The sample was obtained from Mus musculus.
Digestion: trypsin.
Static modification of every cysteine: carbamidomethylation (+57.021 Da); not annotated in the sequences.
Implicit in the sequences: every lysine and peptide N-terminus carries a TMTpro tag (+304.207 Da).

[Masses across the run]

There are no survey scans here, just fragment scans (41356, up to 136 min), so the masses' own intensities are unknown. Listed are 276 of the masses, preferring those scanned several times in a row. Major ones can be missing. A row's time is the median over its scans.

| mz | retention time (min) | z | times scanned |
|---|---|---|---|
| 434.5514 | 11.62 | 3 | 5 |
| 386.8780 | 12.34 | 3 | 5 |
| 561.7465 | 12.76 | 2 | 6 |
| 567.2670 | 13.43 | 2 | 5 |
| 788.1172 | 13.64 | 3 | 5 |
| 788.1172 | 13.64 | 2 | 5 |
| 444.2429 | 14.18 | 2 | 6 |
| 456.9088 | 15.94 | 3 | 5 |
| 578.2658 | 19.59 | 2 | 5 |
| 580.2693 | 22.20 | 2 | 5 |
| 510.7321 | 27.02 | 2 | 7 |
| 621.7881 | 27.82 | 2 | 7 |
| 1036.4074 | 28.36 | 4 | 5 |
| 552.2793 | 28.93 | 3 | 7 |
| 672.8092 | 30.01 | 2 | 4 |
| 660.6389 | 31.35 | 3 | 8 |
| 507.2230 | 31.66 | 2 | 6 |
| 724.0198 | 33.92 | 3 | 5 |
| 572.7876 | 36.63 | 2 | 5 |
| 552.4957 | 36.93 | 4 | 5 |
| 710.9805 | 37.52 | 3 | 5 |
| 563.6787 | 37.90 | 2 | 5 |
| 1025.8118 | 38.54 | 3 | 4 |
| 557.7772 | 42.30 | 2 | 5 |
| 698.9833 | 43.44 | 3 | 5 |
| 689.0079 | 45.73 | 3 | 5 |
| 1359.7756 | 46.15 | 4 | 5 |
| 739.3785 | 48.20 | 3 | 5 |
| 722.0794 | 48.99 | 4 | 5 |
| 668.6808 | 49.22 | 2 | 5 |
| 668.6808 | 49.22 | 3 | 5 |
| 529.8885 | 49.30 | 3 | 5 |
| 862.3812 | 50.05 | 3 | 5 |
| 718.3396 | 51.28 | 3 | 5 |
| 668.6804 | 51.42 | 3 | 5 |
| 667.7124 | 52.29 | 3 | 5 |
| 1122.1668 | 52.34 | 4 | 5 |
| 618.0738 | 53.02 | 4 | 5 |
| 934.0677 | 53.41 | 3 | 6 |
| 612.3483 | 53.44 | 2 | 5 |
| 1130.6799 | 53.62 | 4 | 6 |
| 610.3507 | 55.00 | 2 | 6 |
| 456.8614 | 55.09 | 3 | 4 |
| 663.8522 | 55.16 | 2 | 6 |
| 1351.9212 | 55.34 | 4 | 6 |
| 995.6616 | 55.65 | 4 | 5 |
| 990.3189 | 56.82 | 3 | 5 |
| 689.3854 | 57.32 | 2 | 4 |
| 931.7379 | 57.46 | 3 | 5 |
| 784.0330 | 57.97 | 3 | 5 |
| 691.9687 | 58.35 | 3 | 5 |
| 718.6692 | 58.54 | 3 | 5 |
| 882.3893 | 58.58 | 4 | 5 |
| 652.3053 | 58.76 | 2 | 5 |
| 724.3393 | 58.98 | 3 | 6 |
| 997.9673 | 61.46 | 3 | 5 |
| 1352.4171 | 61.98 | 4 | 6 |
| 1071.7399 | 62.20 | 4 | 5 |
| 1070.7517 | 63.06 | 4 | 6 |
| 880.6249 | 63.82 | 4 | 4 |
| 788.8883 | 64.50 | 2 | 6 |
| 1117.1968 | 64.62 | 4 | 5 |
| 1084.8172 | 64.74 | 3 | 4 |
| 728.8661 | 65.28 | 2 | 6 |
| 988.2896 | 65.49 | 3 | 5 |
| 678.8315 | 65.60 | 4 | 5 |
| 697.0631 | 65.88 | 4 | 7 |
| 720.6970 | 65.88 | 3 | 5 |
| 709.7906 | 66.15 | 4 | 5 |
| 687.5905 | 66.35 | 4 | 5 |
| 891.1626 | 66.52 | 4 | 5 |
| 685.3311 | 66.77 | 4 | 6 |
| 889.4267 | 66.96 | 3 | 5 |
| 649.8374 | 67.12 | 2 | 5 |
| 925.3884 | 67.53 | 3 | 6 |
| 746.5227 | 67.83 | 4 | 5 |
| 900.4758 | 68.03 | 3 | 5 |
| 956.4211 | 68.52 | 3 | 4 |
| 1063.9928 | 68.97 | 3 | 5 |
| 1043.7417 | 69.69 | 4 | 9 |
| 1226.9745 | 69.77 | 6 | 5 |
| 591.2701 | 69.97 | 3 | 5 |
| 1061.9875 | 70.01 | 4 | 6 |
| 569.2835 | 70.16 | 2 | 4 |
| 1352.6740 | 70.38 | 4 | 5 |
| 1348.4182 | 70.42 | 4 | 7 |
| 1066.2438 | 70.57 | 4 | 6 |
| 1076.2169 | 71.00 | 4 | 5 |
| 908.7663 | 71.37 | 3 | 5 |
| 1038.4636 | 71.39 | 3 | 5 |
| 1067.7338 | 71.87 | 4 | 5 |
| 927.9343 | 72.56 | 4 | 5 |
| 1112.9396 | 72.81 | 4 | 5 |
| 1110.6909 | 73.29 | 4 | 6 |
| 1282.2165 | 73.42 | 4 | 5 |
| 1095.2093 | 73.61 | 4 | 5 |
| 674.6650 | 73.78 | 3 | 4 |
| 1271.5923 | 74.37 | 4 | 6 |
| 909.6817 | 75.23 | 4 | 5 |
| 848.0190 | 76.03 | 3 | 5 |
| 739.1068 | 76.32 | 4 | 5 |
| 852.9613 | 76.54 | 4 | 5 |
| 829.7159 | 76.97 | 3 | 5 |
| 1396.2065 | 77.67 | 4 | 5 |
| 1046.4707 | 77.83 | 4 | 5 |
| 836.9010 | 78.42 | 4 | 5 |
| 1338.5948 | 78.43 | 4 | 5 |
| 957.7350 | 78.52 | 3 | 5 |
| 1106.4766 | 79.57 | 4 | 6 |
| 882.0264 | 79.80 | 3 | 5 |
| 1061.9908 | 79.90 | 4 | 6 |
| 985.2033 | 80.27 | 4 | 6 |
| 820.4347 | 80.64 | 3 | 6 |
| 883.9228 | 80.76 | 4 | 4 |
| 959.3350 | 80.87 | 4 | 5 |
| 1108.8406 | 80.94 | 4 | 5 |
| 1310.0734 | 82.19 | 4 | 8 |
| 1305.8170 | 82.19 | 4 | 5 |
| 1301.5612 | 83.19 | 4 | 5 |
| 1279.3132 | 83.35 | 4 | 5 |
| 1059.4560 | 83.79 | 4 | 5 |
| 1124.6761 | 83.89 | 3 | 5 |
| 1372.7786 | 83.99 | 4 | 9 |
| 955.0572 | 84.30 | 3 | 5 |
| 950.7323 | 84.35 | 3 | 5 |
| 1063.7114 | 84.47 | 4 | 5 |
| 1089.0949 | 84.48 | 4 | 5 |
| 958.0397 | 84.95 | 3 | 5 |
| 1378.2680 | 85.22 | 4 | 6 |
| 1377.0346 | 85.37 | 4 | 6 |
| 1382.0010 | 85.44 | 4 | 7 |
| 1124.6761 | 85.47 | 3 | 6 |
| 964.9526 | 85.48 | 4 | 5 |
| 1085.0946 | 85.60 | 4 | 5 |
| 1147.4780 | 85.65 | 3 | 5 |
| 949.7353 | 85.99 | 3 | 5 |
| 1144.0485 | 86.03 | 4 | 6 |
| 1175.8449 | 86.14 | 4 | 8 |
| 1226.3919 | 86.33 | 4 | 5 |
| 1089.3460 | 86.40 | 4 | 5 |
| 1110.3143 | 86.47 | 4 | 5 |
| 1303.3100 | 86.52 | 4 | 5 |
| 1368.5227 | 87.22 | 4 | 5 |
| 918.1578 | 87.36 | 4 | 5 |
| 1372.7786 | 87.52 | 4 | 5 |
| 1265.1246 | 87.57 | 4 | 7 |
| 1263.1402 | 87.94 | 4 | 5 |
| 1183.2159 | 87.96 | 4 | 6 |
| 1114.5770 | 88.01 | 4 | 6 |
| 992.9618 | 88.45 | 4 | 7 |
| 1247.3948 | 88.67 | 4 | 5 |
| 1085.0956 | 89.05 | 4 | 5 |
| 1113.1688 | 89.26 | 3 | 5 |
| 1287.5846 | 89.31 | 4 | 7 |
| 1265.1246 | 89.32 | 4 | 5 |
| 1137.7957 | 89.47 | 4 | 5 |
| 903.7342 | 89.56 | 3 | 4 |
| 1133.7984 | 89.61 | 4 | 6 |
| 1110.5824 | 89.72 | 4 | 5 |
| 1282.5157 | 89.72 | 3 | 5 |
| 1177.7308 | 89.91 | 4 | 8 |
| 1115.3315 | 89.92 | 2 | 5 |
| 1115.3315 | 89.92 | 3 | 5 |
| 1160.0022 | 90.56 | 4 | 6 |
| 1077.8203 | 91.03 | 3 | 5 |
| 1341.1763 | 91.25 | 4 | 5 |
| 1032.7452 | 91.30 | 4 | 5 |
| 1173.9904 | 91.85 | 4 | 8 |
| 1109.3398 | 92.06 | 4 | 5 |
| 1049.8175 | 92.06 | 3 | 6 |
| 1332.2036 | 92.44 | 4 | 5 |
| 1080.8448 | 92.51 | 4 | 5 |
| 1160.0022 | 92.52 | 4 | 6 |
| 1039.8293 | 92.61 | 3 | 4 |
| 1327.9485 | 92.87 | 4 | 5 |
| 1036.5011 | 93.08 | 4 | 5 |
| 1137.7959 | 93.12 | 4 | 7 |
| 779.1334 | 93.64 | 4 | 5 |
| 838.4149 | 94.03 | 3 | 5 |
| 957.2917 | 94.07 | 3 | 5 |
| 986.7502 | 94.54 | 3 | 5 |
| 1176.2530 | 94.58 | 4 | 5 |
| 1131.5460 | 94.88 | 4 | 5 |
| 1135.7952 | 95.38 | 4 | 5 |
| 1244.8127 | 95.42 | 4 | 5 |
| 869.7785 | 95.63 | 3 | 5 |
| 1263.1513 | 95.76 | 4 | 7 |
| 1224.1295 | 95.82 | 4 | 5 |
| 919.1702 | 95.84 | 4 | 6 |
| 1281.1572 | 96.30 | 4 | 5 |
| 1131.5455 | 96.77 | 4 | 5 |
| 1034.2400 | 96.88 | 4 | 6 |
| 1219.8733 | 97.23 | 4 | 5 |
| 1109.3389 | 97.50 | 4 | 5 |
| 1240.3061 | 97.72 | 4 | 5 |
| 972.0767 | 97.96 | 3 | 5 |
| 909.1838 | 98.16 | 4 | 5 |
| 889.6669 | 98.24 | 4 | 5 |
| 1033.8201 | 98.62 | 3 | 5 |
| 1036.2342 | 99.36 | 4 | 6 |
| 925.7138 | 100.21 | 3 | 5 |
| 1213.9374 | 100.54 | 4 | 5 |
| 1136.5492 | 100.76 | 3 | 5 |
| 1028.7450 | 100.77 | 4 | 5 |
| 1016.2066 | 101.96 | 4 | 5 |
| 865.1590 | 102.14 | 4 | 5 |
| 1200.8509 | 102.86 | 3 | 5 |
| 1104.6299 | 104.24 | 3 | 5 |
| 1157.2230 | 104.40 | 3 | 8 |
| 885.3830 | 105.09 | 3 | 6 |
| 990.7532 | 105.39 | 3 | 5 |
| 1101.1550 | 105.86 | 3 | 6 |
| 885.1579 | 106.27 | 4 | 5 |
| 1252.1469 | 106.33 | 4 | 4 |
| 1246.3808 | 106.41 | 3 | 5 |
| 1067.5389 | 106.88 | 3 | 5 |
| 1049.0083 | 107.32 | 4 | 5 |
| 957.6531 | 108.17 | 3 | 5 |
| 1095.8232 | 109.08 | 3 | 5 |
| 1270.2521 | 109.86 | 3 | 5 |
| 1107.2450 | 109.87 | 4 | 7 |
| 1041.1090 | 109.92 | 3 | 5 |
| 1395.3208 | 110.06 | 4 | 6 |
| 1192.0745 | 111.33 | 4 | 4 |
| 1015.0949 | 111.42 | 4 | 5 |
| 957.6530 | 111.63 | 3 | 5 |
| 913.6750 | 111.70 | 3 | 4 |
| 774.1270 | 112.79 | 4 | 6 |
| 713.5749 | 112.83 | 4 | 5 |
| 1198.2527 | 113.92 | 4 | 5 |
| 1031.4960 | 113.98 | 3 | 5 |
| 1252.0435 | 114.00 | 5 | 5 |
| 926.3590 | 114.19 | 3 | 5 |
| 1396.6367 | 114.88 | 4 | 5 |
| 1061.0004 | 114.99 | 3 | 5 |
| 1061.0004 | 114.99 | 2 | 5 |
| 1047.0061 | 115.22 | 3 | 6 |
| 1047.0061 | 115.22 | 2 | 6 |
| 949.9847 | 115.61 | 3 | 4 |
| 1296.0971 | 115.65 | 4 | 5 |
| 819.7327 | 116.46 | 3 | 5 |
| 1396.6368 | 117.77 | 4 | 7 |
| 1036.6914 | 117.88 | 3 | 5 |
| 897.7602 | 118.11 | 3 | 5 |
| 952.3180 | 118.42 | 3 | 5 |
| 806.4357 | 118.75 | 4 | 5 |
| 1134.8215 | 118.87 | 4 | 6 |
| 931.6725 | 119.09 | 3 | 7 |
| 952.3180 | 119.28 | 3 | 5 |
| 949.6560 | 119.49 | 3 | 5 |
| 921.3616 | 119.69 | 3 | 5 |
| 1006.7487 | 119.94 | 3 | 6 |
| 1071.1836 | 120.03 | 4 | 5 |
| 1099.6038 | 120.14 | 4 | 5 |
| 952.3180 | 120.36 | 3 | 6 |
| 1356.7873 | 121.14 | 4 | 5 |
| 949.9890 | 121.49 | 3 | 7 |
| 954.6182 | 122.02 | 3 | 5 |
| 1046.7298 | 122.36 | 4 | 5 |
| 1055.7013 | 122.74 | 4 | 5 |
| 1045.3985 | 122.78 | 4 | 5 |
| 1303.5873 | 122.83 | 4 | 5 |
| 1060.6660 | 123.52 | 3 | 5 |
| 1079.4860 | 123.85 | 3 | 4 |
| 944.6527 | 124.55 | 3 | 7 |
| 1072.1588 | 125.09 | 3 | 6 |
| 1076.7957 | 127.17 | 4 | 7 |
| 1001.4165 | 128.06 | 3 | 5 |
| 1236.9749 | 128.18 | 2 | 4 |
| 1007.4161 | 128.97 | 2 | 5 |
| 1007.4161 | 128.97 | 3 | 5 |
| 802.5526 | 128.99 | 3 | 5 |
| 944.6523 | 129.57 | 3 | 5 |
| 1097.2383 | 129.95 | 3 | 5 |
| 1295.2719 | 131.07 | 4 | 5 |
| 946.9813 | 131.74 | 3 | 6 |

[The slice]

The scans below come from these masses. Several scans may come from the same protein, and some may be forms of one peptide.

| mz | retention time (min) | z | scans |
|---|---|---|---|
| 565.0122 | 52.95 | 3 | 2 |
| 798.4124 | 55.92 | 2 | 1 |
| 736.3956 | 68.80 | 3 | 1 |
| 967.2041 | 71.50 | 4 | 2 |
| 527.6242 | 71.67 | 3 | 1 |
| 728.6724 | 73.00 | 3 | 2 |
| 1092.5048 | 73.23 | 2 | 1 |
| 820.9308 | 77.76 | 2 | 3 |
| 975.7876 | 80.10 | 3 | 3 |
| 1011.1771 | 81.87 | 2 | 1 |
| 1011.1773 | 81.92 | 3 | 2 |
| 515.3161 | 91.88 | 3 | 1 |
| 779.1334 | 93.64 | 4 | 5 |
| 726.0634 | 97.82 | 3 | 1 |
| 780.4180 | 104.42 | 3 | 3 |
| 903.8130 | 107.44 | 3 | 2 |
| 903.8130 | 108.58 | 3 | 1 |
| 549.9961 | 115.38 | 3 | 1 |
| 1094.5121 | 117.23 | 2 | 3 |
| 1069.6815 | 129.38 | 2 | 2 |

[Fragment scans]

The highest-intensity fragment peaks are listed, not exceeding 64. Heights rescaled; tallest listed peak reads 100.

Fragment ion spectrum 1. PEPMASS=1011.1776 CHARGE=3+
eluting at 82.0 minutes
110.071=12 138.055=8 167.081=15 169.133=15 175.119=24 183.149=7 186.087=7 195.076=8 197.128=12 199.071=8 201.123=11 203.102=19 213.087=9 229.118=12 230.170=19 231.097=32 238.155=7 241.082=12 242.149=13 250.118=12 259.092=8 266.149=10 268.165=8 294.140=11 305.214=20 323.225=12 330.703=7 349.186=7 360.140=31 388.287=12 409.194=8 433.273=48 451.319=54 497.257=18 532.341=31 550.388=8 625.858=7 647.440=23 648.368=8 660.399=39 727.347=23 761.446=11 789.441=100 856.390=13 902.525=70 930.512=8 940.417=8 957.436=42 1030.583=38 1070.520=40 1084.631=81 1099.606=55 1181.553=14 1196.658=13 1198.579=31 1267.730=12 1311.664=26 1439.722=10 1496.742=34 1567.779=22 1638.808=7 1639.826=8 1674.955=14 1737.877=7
Assignments:
175.119  y1
497.257  y4
727.347  y6
856.390  y7
957.436  y8
1070.520  y9
1198.579  y10
1311.664  y11
1439.722  y12
1496.742  y13
1567.779  y14
1638.808  y15
1737.877  y16
433.273  b1
532.341  b2
660.399  b3
789.441  b4
902.525  b5
1030.583  b6
409.194  y3-NH3
940.417  y8-NH3
1181.553  y10-NH3
1099.606  b7-H3PO4
1196.658  b8-H3PO4
761.446  a4
169.133  int. PV-CO
186.087  int. GQ
197.128  int. PV
203.102  int. TE-CO
213.087  int. TE-H2O
231.097  int. TE
242.149  int. LQ
268.165  int. PVA
360.140  int. ETE
110.071  immonium H
305.214  whole tag
1639.826  y15 isotope
Best hit: QVQELQS(+79.97)PVAAGQLQLTETEANHR 99%
Source protein: A kinase anchor protein 9 (Akap9, E9QQ10)

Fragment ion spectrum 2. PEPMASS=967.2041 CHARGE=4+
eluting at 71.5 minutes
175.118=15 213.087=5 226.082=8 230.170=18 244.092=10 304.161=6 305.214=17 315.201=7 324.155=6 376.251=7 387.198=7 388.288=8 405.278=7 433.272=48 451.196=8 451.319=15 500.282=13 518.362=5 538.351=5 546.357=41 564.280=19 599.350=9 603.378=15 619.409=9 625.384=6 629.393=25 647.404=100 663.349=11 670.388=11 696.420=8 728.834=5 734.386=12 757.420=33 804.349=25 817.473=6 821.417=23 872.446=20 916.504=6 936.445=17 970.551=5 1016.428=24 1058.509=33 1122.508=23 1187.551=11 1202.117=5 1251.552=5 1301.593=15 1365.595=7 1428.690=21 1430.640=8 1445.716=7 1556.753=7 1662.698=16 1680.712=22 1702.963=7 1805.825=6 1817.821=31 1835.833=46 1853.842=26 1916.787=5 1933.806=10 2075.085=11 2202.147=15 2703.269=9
Assignments:
175.118  y1
304.161  y2
451.196  y3
564.280  y4
663.349  y5
734.386  y6
821.417  y7
936.445  y8
1122.508  y10
1251.552  y11
1365.595  y12
433.272  b1
546.357  b2
647.404  b3
970.551  b6
817.473  b10 2+
387.198  y3-CH4SO
500.282  y4-CH4SO
599.350  y5-CH4SO
670.388  y6-CH4SO
757.420  y7-CH4SO
872.446  y8-CH4SO
1058.509  y10-CH4SO
1187.551  y11-CH4SO
1301.593  y12-CH4SO
1430.640  y13-CH4SO
629.393  b3-H2O
1702.963  b11-H3PO4
916.504  b12-H3PO4 2+
2075.085  b14-H3PO4
1202.117  b17-H3PO4 2+
405.278  a1
518.362  a2
619.409  a3
244.092  int. QD
324.155  int. PPE
305.214  whole tag
Best hit: QLTPPEGSSKS(+79.97)EQDQAENEGEDSAVLM(+15.99)ER 80%; else QLTPPEGS(+79.97)SKSEQDQAENEGEDSAVLM(+15.99)ER 10%; else QLTPPEGSS(+79.97)KSEQDQAENEGEDSAVLM(+15.99)ER 5%
Source protein: Eukaryotic translation initiation factor 3 subunit C (Eif3c, Q8R1B4)

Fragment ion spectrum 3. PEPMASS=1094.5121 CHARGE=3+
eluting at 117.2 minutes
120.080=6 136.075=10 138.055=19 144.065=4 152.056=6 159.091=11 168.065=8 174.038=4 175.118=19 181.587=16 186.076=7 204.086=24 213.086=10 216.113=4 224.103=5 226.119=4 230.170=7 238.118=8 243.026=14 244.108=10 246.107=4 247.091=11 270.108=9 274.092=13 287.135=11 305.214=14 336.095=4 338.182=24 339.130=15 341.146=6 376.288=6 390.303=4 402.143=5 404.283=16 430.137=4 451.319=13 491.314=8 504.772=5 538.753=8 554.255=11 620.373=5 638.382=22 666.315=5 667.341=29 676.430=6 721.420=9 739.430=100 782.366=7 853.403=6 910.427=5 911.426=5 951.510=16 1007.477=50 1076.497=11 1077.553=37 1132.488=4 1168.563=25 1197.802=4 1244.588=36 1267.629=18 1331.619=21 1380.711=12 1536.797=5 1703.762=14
Assignments:
175.118  y1
338.182  y2
554.255  y4
667.341  y5
782.366  y6
853.403  y7
910.427  y8
1007.477  y9
404.283  b1
491.314  b2
638.382  b3
739.430  b4
951.510  b6
1168.563  b8
1267.629  b9
1380.711  b10
1536.797  b12
1076.497  y10-H3PO4
538.753  y10-H3PO4 2+
1244.588  y12-H3PO4
1331.619  y13-H3PO4
666.315  y13-H3PO4 2+
1703.762  y16-H3PO4
620.373  b3-H2O
721.420  b4-H2O
376.288  a1
213.086  int. PD
216.113  int. GW-CO
226.119  int. PGA
244.108  int. GW
270.108  int. PDG
336.095  int. PAS(+79.97)
341.146  int. PGAD
430.137  int. PDGC
120.080  immonium F
136.075  immonium Y
159.091  immonium W
305.214  whole tag
911.426  y8 isotope
Best hit: VSFTPDGCVLVGWESPAS(+79.97)PGADISEYR at M+1 99%
Source protein: Fibronectin type III domain-containing protein 3B (Fndc3b, Q6NWW9)

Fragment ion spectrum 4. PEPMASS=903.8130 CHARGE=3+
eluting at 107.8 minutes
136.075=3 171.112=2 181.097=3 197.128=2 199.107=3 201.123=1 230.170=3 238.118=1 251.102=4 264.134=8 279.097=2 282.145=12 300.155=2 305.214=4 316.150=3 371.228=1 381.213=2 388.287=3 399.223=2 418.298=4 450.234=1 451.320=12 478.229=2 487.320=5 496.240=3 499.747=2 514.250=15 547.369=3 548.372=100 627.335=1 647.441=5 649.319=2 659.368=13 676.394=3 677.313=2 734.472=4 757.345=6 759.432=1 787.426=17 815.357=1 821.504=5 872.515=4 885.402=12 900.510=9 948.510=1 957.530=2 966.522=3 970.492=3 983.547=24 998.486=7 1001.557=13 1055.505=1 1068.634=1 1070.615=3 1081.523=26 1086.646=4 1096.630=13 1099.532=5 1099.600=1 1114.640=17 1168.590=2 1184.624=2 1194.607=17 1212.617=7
Assignments:
451.320  y1
548.372  y2
647.441  y3
734.472  y4
821.504  y5
1099.600  y7
418.298  b1
757.345  b4
885.402  b5
998.486  b6
1099.532  b7
1212.617  b8
487.320  b2-H3PO4
659.368  b4-H3PO4
787.426  b5-H3PO4
900.510  b6-H3PO4
1001.557  b7-H3PO4
1081.523  b7-H2O
1114.640  b8-H3PO4
1194.607  b8-H2O
970.492  a6
1184.624  a8
171.112  int. PT-CO
181.097  int. PT-H2O
197.128  int. VP
199.107  int. PT
201.123  int. TV
251.102  int. YS
279.097  int. DY
282.145  int. PTT-H2O
300.155  int. PTT
316.150  int. TVD
399.223  int. PTTV
514.250  int. PTTVD
677.313  int. PTTVDY
136.075  immonium Y
305.214  whole tag
Best hit: LS(+79.97)GDQITLPTTVDYSSVPK 99%
Source protein: Receptor-binding cancer antigen expressed on SiSo cells (Ebag9, Q9D0V7)

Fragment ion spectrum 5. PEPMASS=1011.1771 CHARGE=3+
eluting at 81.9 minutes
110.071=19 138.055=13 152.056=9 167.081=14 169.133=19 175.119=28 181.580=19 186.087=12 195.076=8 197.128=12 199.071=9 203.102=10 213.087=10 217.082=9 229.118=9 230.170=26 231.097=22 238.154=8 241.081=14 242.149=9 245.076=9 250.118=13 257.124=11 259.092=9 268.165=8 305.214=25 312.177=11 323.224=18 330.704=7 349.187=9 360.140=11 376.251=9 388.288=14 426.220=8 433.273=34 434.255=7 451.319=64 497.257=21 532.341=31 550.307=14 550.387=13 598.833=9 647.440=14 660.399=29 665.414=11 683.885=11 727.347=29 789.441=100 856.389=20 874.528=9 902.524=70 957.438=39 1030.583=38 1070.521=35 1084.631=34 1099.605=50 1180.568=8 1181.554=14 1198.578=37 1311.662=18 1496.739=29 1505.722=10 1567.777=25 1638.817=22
The same precursor as scan 1 and at about the same time. Shared peaks include that scan's y7, y8, y9, y10, y11, y13, y14 and y15.
Assignments:
175.119  y1
312.177  y2
426.220  y3
497.257  y4
727.347  y6
856.389  y7
957.438  y8
1070.521  y9
1198.578  y10
1311.662  y11
1496.739  y13
1567.777  y14
1638.817  y15
433.273  b1
532.341  b2
660.399  b3
789.441  b4
902.524  b5
1030.583  b6
1181.554  y10-NH3
1099.605  b7-H3PO4
874.528  a5
169.133  int. PV-CO
186.087  int. GQ
197.128  int. PV
203.102  int. TE-CO
213.087  int. TE-H2O
231.097  int. TE
242.149  int. LQ
257.124  int. AGQ
268.165  int. PVA
360.140  int. ETE
110.071  immonium H
305.214  whole tag
Best hit: QVQELQS(+79.97)PVAAGQLQLTETEANHR 99%
Source protein: A kinase anchor protein 9 (Akap9, E9QQ10)

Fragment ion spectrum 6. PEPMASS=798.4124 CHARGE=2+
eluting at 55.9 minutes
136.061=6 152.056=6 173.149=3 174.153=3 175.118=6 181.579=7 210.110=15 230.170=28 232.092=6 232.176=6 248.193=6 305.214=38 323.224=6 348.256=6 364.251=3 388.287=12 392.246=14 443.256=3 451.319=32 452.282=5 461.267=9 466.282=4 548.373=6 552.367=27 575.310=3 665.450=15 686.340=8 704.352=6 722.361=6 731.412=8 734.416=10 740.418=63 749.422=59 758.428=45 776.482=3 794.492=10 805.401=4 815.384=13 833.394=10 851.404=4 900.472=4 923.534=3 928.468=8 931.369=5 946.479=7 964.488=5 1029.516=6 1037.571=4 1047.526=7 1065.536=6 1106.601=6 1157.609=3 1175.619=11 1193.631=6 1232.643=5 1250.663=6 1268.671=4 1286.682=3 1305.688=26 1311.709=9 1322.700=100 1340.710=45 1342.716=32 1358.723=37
Assignments:
451.319  y1
552.367  y2
665.450  y3
794.492  y4
923.534  y5
1037.571  y6
392.246  b1
931.369  b5
776.482  y4-H2O
1106.601  y7-H3PO4
461.267  b2-H3PO4
575.310  b3-H3PO4
704.352  b4-H3PO4
833.394  b5-H3PO4
946.479  b6-H3PO4
1047.526  b7-H3PO4
364.251  a1
749.422  precursor-H3PO4 2+
305.214  whole tag
Best hit: SS(+79.97)NEELTK 99%
Source protein: F-BAR domain only protein 2 (Fcho2, Q3UQN2)

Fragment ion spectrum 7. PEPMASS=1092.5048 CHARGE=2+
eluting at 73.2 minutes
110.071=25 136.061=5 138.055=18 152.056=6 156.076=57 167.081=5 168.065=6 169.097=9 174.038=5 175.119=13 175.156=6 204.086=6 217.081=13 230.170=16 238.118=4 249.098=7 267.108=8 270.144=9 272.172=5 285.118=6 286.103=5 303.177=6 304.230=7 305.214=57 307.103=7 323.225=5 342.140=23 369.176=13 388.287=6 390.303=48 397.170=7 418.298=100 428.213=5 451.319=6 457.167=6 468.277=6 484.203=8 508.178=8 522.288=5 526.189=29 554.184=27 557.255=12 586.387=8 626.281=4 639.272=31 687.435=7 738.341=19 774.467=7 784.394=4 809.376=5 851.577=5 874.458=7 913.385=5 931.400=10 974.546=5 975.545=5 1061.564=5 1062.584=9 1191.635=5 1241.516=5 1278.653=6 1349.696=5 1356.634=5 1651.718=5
Assignments:
156.076  y1
285.118  y2
342.140  y3
457.167  y4
418.298  b1
586.387  b3
687.435  b4
774.467  b5
974.546  b7
267.108  y2-H2O
526.189  y5-H3PO4
639.272  y6-H3PO4
738.341  y7-H3PO4
809.376  y8-H3PO4
1241.516  y12-H3PO4
390.303  a1
169.097  int. PA
217.081  int. ES
270.144  int. PAT
428.213  int. PATSA
557.255  int. PATSAE
110.071  immonium H
305.214  whole tag
975.545  b7 isotope
Best hit: LPATSAESESAVIS(+79.97)DGEH 99%
Source protein: Hydroxymethylglutaryl-coenzyme A synthase C-terminal domain-containing protein (Hmgcs1, Q3UJQ2)

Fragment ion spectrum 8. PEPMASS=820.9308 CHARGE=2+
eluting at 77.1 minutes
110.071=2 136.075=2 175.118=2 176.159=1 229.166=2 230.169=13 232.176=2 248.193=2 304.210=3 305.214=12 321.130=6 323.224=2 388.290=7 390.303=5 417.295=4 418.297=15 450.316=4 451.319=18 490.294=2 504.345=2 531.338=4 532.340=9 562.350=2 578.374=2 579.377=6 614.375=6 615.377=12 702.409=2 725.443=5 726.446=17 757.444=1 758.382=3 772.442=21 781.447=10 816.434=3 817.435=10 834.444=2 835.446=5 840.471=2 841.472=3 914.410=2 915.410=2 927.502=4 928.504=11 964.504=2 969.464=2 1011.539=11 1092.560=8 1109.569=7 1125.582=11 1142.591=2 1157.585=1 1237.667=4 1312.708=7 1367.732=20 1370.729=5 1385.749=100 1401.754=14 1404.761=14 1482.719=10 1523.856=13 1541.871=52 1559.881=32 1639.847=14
Assignments:
451.319  y1
579.377  y2
726.446  y3
841.472  y4
928.504  y5
418.297  b1
532.340  b2
915.410  b5
562.350  y2-NH3
1011.539  y6-H3PO4
1125.582  y7-H3PO4
615.377  b3-H3PO4
702.409  b4-H3PO4
817.435  b5-H3PO4
964.504  b6-H3PO4
1092.560  b7-H3PO4
390.303  a1
504.345  a2
305.214  whole tag
Best hit: LNT(+79.97)SDFQK 98%
Source protein: Proline-rich AKT1 substrate 1 (Akt1s1, Q9D1F4)

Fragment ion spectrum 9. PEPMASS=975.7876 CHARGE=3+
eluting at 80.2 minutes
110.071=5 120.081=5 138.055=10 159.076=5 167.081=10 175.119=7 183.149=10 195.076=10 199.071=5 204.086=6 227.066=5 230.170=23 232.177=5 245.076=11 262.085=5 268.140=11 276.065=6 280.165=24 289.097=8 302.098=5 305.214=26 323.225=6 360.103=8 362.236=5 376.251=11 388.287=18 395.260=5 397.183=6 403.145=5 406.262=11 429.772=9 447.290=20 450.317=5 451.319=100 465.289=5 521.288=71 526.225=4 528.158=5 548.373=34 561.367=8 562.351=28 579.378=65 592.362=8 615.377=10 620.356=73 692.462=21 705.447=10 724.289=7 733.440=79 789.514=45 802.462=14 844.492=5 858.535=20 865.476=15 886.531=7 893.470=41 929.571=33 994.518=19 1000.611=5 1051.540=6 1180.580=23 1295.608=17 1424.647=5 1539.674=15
Assignments:
451.319  y1
579.378  y2
692.462  y3
789.514  y4
395.260  y4 2+
406.262  b1
521.288  b2
620.356  b3
733.440  b4
893.470  b5
994.518  b6
1051.540  b7
1180.580  b8
1295.608  b9
1424.647  b10
1539.674  b11
561.367  y2-H2O
562.351  y2-NH3
858.535  y5-H3PO4
429.772  y5-H3PO4 2+
929.571  y6-H3PO4
465.289  y6-H3PO4 2+
1000.611  y7-H3PO4
592.362  a3
705.447  a4
865.476  a5
159.076  int. TG
227.066  int. ED-H2O
245.076  int. ED
262.085  int. CT
276.065  int. DC
289.097  int. CQ
302.098  int. GED
360.103  int. DED
403.145  int. TGED
305.214  whole tag
Best hit: TDVLCTGEDEDCQAAS(+79.97)PLQK 99%
Source protein: BCL-6 corepressor (Bcor, Q8CGN4)

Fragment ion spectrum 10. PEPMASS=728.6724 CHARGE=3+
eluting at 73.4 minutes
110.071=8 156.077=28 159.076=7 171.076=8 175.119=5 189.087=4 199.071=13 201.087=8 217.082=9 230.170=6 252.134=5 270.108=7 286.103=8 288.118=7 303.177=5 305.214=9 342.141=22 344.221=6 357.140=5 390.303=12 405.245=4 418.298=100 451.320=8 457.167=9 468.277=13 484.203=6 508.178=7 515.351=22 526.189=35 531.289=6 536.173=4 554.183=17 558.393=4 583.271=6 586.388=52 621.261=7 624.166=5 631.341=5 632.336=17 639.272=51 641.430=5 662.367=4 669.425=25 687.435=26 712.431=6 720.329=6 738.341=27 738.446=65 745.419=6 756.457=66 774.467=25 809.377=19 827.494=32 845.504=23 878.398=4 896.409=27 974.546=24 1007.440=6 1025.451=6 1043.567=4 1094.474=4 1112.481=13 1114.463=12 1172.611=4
Same neutral mass as scan 7, at another charge and at about the same time. Shared peaks include that scan's b1, b3, b4, b5, b7, y1, y3 and y4.
Assignments:
156.077  y1
342.141  y3
457.167  y4
624.166  y5
418.298  b1
515.351  b2
586.388  b3
687.435  b4
774.467  b5
845.504  b6
974.546  b7
526.189  y5-H3PO4
639.272  y6-H3PO4
738.341  y7-H3PO4
809.377  y8-H3PO4
896.409  y9-H3PO4
1025.451  y10-H3PO4
1112.481  y11-H3PO4
621.261  y12-H3PO4 2+
669.425  b4-H2O
756.457  b5-H2O
827.494  b6-H2O
1043.567  b8-H2O
1172.611  b9-H2O
390.303  a1
558.393  a3
159.076  int. SA
171.076  int. TS-H2O
189.087  int. TS
199.071  int. ES-H2O
201.087  int. AE
217.082  int. ES
270.108  int. SAE-H2O
288.118  int. SAE
110.071  immonium H
305.214  whole tag
Best hit: LPATSAESESAVIS(+79.97)DGEH 99%
Source protein: Hydroxymethylglutaryl-coenzyme A synthase C-terminal domain-containing protein (Hmgcs1, Q3UJQ2)

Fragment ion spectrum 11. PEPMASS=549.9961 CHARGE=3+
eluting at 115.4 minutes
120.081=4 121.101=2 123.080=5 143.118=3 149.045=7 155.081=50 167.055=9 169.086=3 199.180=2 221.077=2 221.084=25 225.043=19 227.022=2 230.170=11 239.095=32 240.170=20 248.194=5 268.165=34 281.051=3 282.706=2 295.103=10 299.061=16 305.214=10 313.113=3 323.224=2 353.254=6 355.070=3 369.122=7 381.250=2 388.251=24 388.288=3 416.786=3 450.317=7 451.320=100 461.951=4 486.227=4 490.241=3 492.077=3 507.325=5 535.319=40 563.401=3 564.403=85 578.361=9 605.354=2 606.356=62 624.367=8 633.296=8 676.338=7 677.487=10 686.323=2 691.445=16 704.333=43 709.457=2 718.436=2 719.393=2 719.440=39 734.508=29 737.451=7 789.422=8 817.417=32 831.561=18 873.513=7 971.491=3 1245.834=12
Assignments:
451.320  y1
564.403  y2
282.706  y2 2+
677.487  y3
734.508  y4
831.561  y5
486.227  b1
633.296  b2
704.333  b3
817.417  b4
971.491  b6
535.319  b2-H3PO4
606.356  b3-H3PO4
686.323  b3-H2O
719.440  b4-H3PO4
873.513  b6-H3PO4
676.338  a3
789.422  a4
155.081  int. PG
268.165  int. LPG
381.250  int. LPGI
120.081  immonium F
305.214  whole tag
Best hit: T(+79.97)FALPGIIK 99%
Source protein: F-BAR domain only protein 2 (Fcho2, Q3UQN2)

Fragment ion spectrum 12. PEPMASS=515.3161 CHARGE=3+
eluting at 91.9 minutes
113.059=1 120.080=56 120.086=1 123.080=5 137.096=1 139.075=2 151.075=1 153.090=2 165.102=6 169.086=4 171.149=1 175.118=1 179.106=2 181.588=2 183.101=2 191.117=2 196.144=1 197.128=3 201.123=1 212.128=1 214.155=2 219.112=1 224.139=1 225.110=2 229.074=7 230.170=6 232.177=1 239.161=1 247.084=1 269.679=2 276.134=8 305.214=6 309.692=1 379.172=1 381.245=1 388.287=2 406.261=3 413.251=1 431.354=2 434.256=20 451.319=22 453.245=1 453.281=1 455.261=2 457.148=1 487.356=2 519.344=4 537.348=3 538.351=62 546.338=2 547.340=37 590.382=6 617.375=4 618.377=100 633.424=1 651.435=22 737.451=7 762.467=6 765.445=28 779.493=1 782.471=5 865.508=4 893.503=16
Assignments:
451.319  y1
538.351  y2
269.679  y2 2+
651.435  y3
779.493  y4
434.256  b1
547.340  b2
618.377  b3
765.445  b4
893.503  b5
633.424  y3-H2O
762.467  y4-NH3
381.245  y4-H2O 2+
406.261  a1
519.344  a2
590.382  a3
737.451  a4
865.508  a5
191.117  int. AF-CO
201.123  int. IS
219.112  int. AF
276.134  int. FQ
120.080  immonium F
305.214  whole tag
Best hit: ELAFQISK 90%; else ELAFQLSK 10%
Source protein: ATP-dependent RNA helicase DDX39A (Ddx39a, Q8VDW0) (or a close relative)

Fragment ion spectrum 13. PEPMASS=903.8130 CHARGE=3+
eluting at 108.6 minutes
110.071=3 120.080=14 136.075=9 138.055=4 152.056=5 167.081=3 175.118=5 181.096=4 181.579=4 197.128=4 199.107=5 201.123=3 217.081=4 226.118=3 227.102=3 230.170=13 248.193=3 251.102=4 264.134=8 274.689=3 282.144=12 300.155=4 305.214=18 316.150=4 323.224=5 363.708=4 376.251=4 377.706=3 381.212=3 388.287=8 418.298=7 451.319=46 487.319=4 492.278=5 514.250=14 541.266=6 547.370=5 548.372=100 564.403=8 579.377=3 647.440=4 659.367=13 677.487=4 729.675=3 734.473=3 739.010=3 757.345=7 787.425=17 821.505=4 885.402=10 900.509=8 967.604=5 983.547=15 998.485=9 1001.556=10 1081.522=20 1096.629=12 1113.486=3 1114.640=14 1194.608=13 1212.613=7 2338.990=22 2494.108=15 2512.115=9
The same precursor as scan 4. Shared peaks include scan 4's b5, b6, b8, y1, y2, y3, y4 and y5.
Assignments:
451.319  y1
548.372  y2
274.689  y2 2+
647.440  y3
734.473  y4
821.505  y5
418.298  b1
757.345  b4
885.402  b5
998.485  b6
1212.613  b8
487.319  b2-H3PO4
659.367  b4-H3PO4
787.425  b5-H3PO4
900.509  b6-H3PO4
1001.556  b7-H3PO4
1081.522  b7-H2O
1114.640  b8-H3PO4
1194.608  b8-H2O
181.096  int. PT-H2O
197.128  int. VP
199.107  int. PT
201.123  int. TV
251.102  int. YS
282.144  int. PTT-H2O
300.155  int. PTT
316.150  int. TVD
514.250  int. PTTVD
136.075  immonium Y
305.214  whole tag
Best hit: LS(+79.97)GDQITLPTTVDYSSVPK 99%
Source protein: Receptor-binding cancer antigen expressed on SiSo cells (Ebag9, Q9D0V7)

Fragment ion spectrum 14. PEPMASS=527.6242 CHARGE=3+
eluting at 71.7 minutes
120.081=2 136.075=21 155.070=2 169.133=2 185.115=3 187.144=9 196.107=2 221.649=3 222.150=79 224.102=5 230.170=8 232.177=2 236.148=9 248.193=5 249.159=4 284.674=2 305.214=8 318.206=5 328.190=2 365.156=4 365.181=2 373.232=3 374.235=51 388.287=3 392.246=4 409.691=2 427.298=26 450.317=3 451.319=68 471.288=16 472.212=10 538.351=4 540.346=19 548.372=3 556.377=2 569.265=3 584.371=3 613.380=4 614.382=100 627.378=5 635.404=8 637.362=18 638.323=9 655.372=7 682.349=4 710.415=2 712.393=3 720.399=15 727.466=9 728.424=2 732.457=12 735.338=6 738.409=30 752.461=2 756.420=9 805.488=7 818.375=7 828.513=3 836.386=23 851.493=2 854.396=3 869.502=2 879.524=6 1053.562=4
Assignments:
451.319  y1
614.382  y2
727.466  y3
828.513  y4
472.212  b1
569.265  b2
854.396  b5
471.288  b2-H3PO4
655.372  b4-H3PO4
735.338  b4-H2O
756.420  b5-H3PO4
836.386  b5-H2O
869.502  b6-H3PO4
638.323  a3
136.075  immonium Y
305.214  whole tag
Best hit: S(+79.97)PPSTIYK 99%
Source protein: Fibronectin type III domain-containing protein 3B (Fndc3b, Q6NWW9)

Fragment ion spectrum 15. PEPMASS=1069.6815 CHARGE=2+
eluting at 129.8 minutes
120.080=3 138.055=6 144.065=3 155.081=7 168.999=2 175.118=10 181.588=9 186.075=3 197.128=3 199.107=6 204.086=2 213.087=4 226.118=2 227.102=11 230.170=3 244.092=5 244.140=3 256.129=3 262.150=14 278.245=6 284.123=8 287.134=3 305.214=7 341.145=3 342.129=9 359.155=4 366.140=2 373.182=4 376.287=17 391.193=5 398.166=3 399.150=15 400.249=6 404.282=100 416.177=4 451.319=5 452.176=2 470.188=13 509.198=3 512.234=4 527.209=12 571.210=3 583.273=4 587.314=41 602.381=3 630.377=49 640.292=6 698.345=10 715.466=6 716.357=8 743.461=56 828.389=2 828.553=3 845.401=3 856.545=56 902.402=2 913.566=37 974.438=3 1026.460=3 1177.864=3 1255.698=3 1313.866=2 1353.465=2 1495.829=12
Assignments: -
Best hit: unknown

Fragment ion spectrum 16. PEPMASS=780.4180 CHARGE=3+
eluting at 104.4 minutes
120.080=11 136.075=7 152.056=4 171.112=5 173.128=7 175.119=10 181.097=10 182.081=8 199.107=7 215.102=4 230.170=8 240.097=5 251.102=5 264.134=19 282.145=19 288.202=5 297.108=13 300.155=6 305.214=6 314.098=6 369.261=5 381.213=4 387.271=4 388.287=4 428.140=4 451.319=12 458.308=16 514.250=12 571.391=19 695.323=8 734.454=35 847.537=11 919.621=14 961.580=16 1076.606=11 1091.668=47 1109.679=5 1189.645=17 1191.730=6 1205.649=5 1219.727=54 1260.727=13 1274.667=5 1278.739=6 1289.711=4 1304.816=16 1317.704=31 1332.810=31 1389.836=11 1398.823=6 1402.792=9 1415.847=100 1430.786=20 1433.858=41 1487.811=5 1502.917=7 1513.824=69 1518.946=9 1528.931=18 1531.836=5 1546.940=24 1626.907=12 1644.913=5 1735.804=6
Assignments:
182.081  y1
297.108  y2
695.323  y6
369.261  b1 2+
1189.645  b5
1317.704  b6
1430.786  b7
1531.836  b8
1644.913  b9
919.621  b3-H3PO4
1091.668  b5-H3PO4
1219.727  b6-H3PO4
1332.810  b7-H3PO4
1433.858  b8-H3PO4
1513.824  b8-H2O
1546.940  b9-H3PO4
1626.907  b9-H2O
1289.711  a6
1402.792  a7
171.112  int. PT-CO
181.097  int. PT-H2O
199.107  int. PT
215.102  int. VD
282.145  int. PTT-H2O
300.155  int. PTT
514.250  int. PTTVD
136.075  immonium Y
305.214  whole tag
Best hit: KLS(+79.97)GDQITLPTTVDY 80%
Source protein: Receptor-binding cancer antigen expressed on SiSo cells (Ebag9, Q9D0V7), if the peptide is right

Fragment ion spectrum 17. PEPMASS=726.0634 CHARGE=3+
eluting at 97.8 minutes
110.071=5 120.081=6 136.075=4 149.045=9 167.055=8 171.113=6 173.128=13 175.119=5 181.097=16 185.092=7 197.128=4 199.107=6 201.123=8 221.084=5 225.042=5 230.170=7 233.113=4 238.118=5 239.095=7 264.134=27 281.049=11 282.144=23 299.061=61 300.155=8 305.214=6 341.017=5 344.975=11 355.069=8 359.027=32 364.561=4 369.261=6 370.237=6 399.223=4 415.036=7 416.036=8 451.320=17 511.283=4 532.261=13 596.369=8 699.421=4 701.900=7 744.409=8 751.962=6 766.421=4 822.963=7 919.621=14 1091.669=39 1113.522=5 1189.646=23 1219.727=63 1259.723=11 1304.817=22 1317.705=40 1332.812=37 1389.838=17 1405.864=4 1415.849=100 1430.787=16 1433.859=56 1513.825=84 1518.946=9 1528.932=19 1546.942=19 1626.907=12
Assignments:
233.113  y2
532.261  y5
369.261  b1 2+
1189.646  b5
1317.705  b6
1430.787  b7
766.421  b8 2+
822.963  b9 2+
919.621  b3-H3PO4
1091.669  b5-H3PO4
1219.727  b6-H3PO4
1332.812  b7-H3PO4
1433.859  b8-H3PO4
1513.825  b8-H2O
1546.942  b9-H3PO4
1626.907  b9-H2O
171.113  int. PT-CO
173.128  int. TV-CO
181.097  int. PT-H2O
199.107  int. PT
201.123  int. TV
282.144  int. PTT-H2O
300.155  int. PTT
399.223  int. PTTV
305.214  whole tag
Best hit: KLS(+79.97)GDQITLPTTVD 99%
Source protein: Receptor-binding cancer antigen expressed on SiSo cells (Ebag9, Q9D0V7)

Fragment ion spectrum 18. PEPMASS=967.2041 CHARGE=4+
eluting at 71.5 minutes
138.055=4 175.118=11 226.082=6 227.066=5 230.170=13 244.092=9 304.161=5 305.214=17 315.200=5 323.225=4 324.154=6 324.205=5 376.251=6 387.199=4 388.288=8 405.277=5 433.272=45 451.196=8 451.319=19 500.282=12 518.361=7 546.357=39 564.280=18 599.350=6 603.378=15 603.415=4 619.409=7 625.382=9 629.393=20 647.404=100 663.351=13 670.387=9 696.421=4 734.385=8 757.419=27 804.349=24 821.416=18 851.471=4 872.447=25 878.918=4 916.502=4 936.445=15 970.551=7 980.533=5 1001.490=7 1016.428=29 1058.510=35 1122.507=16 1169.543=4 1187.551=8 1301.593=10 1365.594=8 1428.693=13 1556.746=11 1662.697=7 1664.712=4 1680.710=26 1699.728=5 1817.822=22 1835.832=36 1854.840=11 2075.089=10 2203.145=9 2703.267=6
Assignments:
175.118  y1
304.161  y2
451.196  y3
564.280  y4
663.351  y5
734.385  y6
821.416  y7
936.445  y8
1122.507  y10
1365.594  y12
433.272  b1
546.357  b2
647.404  b3
970.551  b6
387.199  y3-CH4SO
500.282  y4-CH4SO
599.350  y5-CH4SO
670.387  y6-CH4SO
757.419  y7-CH4SO
872.447  y8-CH4SO
1001.490  y9-CH4SO
1058.510  y10-CH4SO
1187.551  y11-CH4SO
1301.593  y12-CH4SO
629.393  b3-H2O
916.502  b12-H3PO4 2+
980.533  b13-H3PO4 2+
2075.089  b14-H3PO4
2203.145  b15-H3PO4
405.277  a1
518.361  a2
619.409  a3
244.092  int. QD
324.154  int. PPE
305.214  whole tag
Best hit: QLTPPEGS(+79.97)SKSEQDQAENEGEDSAVLM(+15.99)ER 40%; else QLTPPEGSSKS(+79.97)EQDQAENEGEDSAVLM(+15.99)ER 30%; else QLTPPEGSS(+79.97)KSEQDQAENEGEDSAVLM(+15.99)ER 25%
Source protein: Eukaryotic translation initiation factor 3 subunit C (Eif3c, Q8R1B4)

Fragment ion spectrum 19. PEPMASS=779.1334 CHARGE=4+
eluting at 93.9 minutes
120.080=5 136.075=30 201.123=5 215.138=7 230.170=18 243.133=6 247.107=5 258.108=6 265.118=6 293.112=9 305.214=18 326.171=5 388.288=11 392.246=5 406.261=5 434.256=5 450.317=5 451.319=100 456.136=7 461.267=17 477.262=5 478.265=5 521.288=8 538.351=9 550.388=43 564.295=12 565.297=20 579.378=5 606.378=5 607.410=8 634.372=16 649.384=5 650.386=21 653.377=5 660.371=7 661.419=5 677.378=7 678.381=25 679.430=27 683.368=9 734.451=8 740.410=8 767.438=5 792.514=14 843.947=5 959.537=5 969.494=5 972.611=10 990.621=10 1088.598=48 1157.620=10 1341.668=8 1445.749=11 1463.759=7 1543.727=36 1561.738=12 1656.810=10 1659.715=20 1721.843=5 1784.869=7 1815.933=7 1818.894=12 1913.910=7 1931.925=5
Assignments:
451.319  y1
550.388  y2
679.430  y3
792.514  y4
392.246  b1
1088.598  b4
1659.715  b9
661.419  y3-H2O
461.267  b2-H3PO4
990.621  b4-H3PO4
1157.620  b5-H3PO4
1561.738  b9-H3PO4
1931.925  b12-H3PO4
215.138  int. EL-CO
243.133  int. EL
258.108  int. QE
265.118  int. EY-CO
293.112  int. EY
136.075  immonium Y
305.214  whole tag
Best hit: SS(+79.97)PKS(+79.97)SDSDLQEYELEVK 55%; else SS(+79.97)PKSS(+79.97)DSDLQEYELEVK 30%; else SS(+79.97)PKSSDS(+79.97)DLQEYELEVK 10%
Source protein: Fibronectin type III domain-containing protein 3B (Fndc3b, Q6NWW9)

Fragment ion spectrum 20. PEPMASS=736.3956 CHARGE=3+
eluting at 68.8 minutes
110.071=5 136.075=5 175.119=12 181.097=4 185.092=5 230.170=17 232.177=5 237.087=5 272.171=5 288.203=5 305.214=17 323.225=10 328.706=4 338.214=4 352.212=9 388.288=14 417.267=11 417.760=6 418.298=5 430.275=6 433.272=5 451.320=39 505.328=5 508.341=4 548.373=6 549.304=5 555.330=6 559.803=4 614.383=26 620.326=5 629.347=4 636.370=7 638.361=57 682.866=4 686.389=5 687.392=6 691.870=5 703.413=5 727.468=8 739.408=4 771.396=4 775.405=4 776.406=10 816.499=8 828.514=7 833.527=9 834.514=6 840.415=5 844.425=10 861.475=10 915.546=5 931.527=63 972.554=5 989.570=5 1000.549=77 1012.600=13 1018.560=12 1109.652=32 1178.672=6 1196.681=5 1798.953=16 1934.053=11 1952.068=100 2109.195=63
Relative to scan 14, this peptide measures about 626.31 Da heavier. The peaks in common include scan 14's y1, y2, y3 and y4.
Assignments:
451.320  y1
614.383  y2
727.468  y3
828.514  y4
915.546  y5
1012.600  y6
1109.652  y7
555.330  y7 2+
433.272  b1
703.413  b3
352.212  b3 2+
816.499  b4
931.527  b5
1178.672  y8-H3PO4
686.389  b3-NH3
1000.549  b6-H3PO4
549.304  b7-H3PO4 2+
691.870  b10-H3PO4 2+
136.075  immonium Y
305.214  whole tag
Best hit: QNRLN(+0.98)S(+79.97)PPSTIYK 90%
Source protein: Fibronectin type III domain-containing protein 3B (Fndc3b, Q6NWW9)

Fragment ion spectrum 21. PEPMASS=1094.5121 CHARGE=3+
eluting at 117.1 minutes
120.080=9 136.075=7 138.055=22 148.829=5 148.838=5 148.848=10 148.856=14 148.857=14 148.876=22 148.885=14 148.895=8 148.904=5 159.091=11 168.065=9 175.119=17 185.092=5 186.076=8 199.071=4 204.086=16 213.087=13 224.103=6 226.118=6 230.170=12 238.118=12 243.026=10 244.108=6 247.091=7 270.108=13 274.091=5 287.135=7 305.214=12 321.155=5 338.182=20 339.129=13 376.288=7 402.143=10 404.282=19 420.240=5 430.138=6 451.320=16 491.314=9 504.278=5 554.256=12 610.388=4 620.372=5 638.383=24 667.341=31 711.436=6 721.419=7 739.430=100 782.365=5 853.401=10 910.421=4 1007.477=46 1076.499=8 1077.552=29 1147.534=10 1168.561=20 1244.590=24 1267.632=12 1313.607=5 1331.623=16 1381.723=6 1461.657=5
Assignments:
175.119  y1
338.182  y2
554.256  y4
667.341  y5
782.365  y6
853.401  y7
910.421  y8
1007.477  y9
404.282  b1
491.314  b2
638.383  b3
739.430  b4
1168.561  b8
1267.632  b9
321.155  y2-NH3
1076.499  y10-H3PO4
1147.534  y11-H3PO4
1244.590  y12-H3PO4
1331.623  y13-H3PO4
620.372  b3-H2O
721.419  b4-H2O
376.288  a1
610.388  a3
711.436  a4
185.092  int. SP
213.087  int. PD
226.118  int. PGA
244.108  int. GW
270.108  int. PDG
430.138  int. PDGC
120.080  immonium F
136.075  immonium Y
159.091  immonium W
305.214  whole tag
Best hit: VSFTPDGCVLVGWESPAS(+79.97)PGADISEYR at M+1 99%
Source protein: Fibronectin type III domain-containing protein 3B (Fndc3b, Q6NWW9)

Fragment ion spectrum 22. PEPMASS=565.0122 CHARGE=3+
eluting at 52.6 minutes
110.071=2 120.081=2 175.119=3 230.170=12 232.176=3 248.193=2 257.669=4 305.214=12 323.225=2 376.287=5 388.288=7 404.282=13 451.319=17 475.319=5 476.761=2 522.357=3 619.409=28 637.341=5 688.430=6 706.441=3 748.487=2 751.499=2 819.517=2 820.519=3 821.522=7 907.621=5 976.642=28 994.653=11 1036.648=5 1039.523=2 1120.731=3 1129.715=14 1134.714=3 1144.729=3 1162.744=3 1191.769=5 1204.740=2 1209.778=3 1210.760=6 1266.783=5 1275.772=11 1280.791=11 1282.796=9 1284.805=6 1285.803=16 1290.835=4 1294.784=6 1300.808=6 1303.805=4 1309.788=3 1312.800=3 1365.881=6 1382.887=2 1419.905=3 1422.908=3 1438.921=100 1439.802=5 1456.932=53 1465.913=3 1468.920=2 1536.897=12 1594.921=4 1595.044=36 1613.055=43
Assignments:
451.319  y1
522.357  y2
619.409  y3
404.282  b1
475.319  b2
907.621  b3
688.430  y4-H3PO4
1120.731  y5-H3PO4
1191.769  y6-H3PO4
976.642  b4-H3PO4
1144.729  b6-H3PO4
376.287  a1
305.214  whole tag
Best hit: VAKS(+79.97)PAK 99%
Source protein: Histone H1.1 (H1-1, P43275)

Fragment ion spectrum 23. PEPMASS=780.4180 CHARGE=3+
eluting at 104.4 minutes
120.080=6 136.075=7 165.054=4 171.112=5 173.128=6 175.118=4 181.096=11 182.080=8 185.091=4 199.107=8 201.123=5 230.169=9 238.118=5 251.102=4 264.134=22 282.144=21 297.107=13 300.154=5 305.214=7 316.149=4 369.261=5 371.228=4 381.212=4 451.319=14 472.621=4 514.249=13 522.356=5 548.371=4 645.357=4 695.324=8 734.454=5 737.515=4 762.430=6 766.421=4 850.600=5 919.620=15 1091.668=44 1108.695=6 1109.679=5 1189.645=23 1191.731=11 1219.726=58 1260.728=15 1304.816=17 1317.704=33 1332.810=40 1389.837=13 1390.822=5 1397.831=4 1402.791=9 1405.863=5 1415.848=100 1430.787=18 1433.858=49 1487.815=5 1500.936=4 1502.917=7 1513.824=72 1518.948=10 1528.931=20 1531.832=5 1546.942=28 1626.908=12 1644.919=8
Against scan 17, the neutral mass is about 163.06 Da heavier. The peaks in common include scan 17's b1 2+, b5, b6, b7 and b8 2+. Moved by the same mass: that scan's y5 to 695.324 (y6 here).
Assignments:
182.080  y1
297.107  y2
695.324  y6
737.515  b1
369.261  b1 2+
850.600  b2
1189.645  b5
1317.704  b6
1430.787  b7
1531.832  b8
766.421  b8 2+
1644.919  b9
919.620  b3-H3PO4
1091.668  b5-H3PO4
1219.726  b6-H3PO4
1332.810  b7-H3PO4
1433.858  b8-H3PO4
1513.824  b8-H2O
1546.942  b9-H3PO4
1626.908  b9-H2O
1402.791  a7
171.112  int. PT-CO
173.128  int. TV-CO
181.096  int. PT-H2O
199.107  int. PT
201.123  int. TV
282.144  int. PTT-H2O
300.154  int. PTT
316.149  int. TVD
514.249  int. PTTVD
136.075  immonium Y
305.214  whole tag
Best hit: KLS(+79.97)GDQITLPTTVDY 99%
Source protein: Receptor-binding cancer antigen expressed on SiSo cells (Ebag9, Q9D0V7)

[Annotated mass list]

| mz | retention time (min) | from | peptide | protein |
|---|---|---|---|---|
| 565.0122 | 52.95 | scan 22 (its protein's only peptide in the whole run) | VAKS(+79.97)PAK | H1-1 (rests on one peptide) |
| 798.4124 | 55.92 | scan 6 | SS(+79.97)NEELTK | Fcho2 |
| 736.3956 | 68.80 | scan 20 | QNRLN(+0.98)S(+79.97)PPSTIYK | Fndc3b |
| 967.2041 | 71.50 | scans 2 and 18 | QLTPPEGSSKS(+79.97)EQDQAENEGEDSAVLM(+15.99)ER (site uncertain) | Eif3c |
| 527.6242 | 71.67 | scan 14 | S(+79.97)PPSTIYK | Fndc3b |
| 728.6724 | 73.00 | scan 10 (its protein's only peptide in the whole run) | LPATSAESESAVIS(+79.97)DGEH | Hmgcs1 (rests on one peptide) |
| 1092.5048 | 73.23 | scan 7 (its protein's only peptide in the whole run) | LPATSAESESAVIS(+79.97)DGEH | Hmgcs1 (rests on one peptide) |
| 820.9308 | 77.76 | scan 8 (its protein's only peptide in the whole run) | LNT(+79.97)SDFQK | Akt1s1 (rests on one peptide) |
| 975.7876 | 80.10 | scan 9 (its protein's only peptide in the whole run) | TDVLCTGEDEDCQAAS(+79.97)PLQK | Bcor (rests on one peptide) |
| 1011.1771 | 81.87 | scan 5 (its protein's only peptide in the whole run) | QVQELQS(+79.97)PVAAGQLQLTETEANHR | Akap9 (rests on one peptide) |
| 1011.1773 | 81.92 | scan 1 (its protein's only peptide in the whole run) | QVQELQS(+79.97)PVAAGQLQLTETEANHR | Akap9 (rests on one peptide) |
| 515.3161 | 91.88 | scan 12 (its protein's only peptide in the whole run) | ELAFQISK | Ddx39a (or a close relative) (rests on one peptide) |
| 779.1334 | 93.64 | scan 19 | SS(+79.97)PKS(+79.97)SDSDLQEYELEVK (site uncertain) | Fndc3b |
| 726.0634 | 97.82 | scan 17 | KLS(+79.97)GDQITLPTTVD | Ebag9 |
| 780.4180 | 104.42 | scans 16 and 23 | KLS(+79.97)GDQITLPTTVDY | Ebag9 |
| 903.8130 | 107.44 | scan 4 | LS(+79.97)GDQITLPTTVDYSSVPK | Ebag9 |
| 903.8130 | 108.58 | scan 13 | LS(+79.97)GDQITLPTTVDYSSVPK | Ebag9 |
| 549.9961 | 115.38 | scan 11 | T(+79.97)FALPGIIK | Fcho2 |
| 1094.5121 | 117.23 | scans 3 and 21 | VSFTPDGCVLVGWESPAS(+79.97)PGADISEYR at M+1 | Fndc3b |
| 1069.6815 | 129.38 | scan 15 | unknown | - |

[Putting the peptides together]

- Scans 3, 14, 19, 20 and 21: 4 peptides of Fibronectin type III domain-containing protein 3B (Fndc3b, Q6NWW9). These scans cover residues 203-215, 256-273 and 778-804 of its 1207 residues.
- Scans 4, 13, 17 and 23: 3 peptides of Receptor-binding cancer antigen expressed on SiSo cells (Ebag9, Q9D0V7). These scans cover residues 34-53 of its 213 residues. Scan 16 may belong here too.
- Scans 6 and 11: 2 peptides of F-BAR domain only protein 2 (Fcho2, Q3UQN2). These scans cover residues 289-297 and 402-409 of its 809 residues.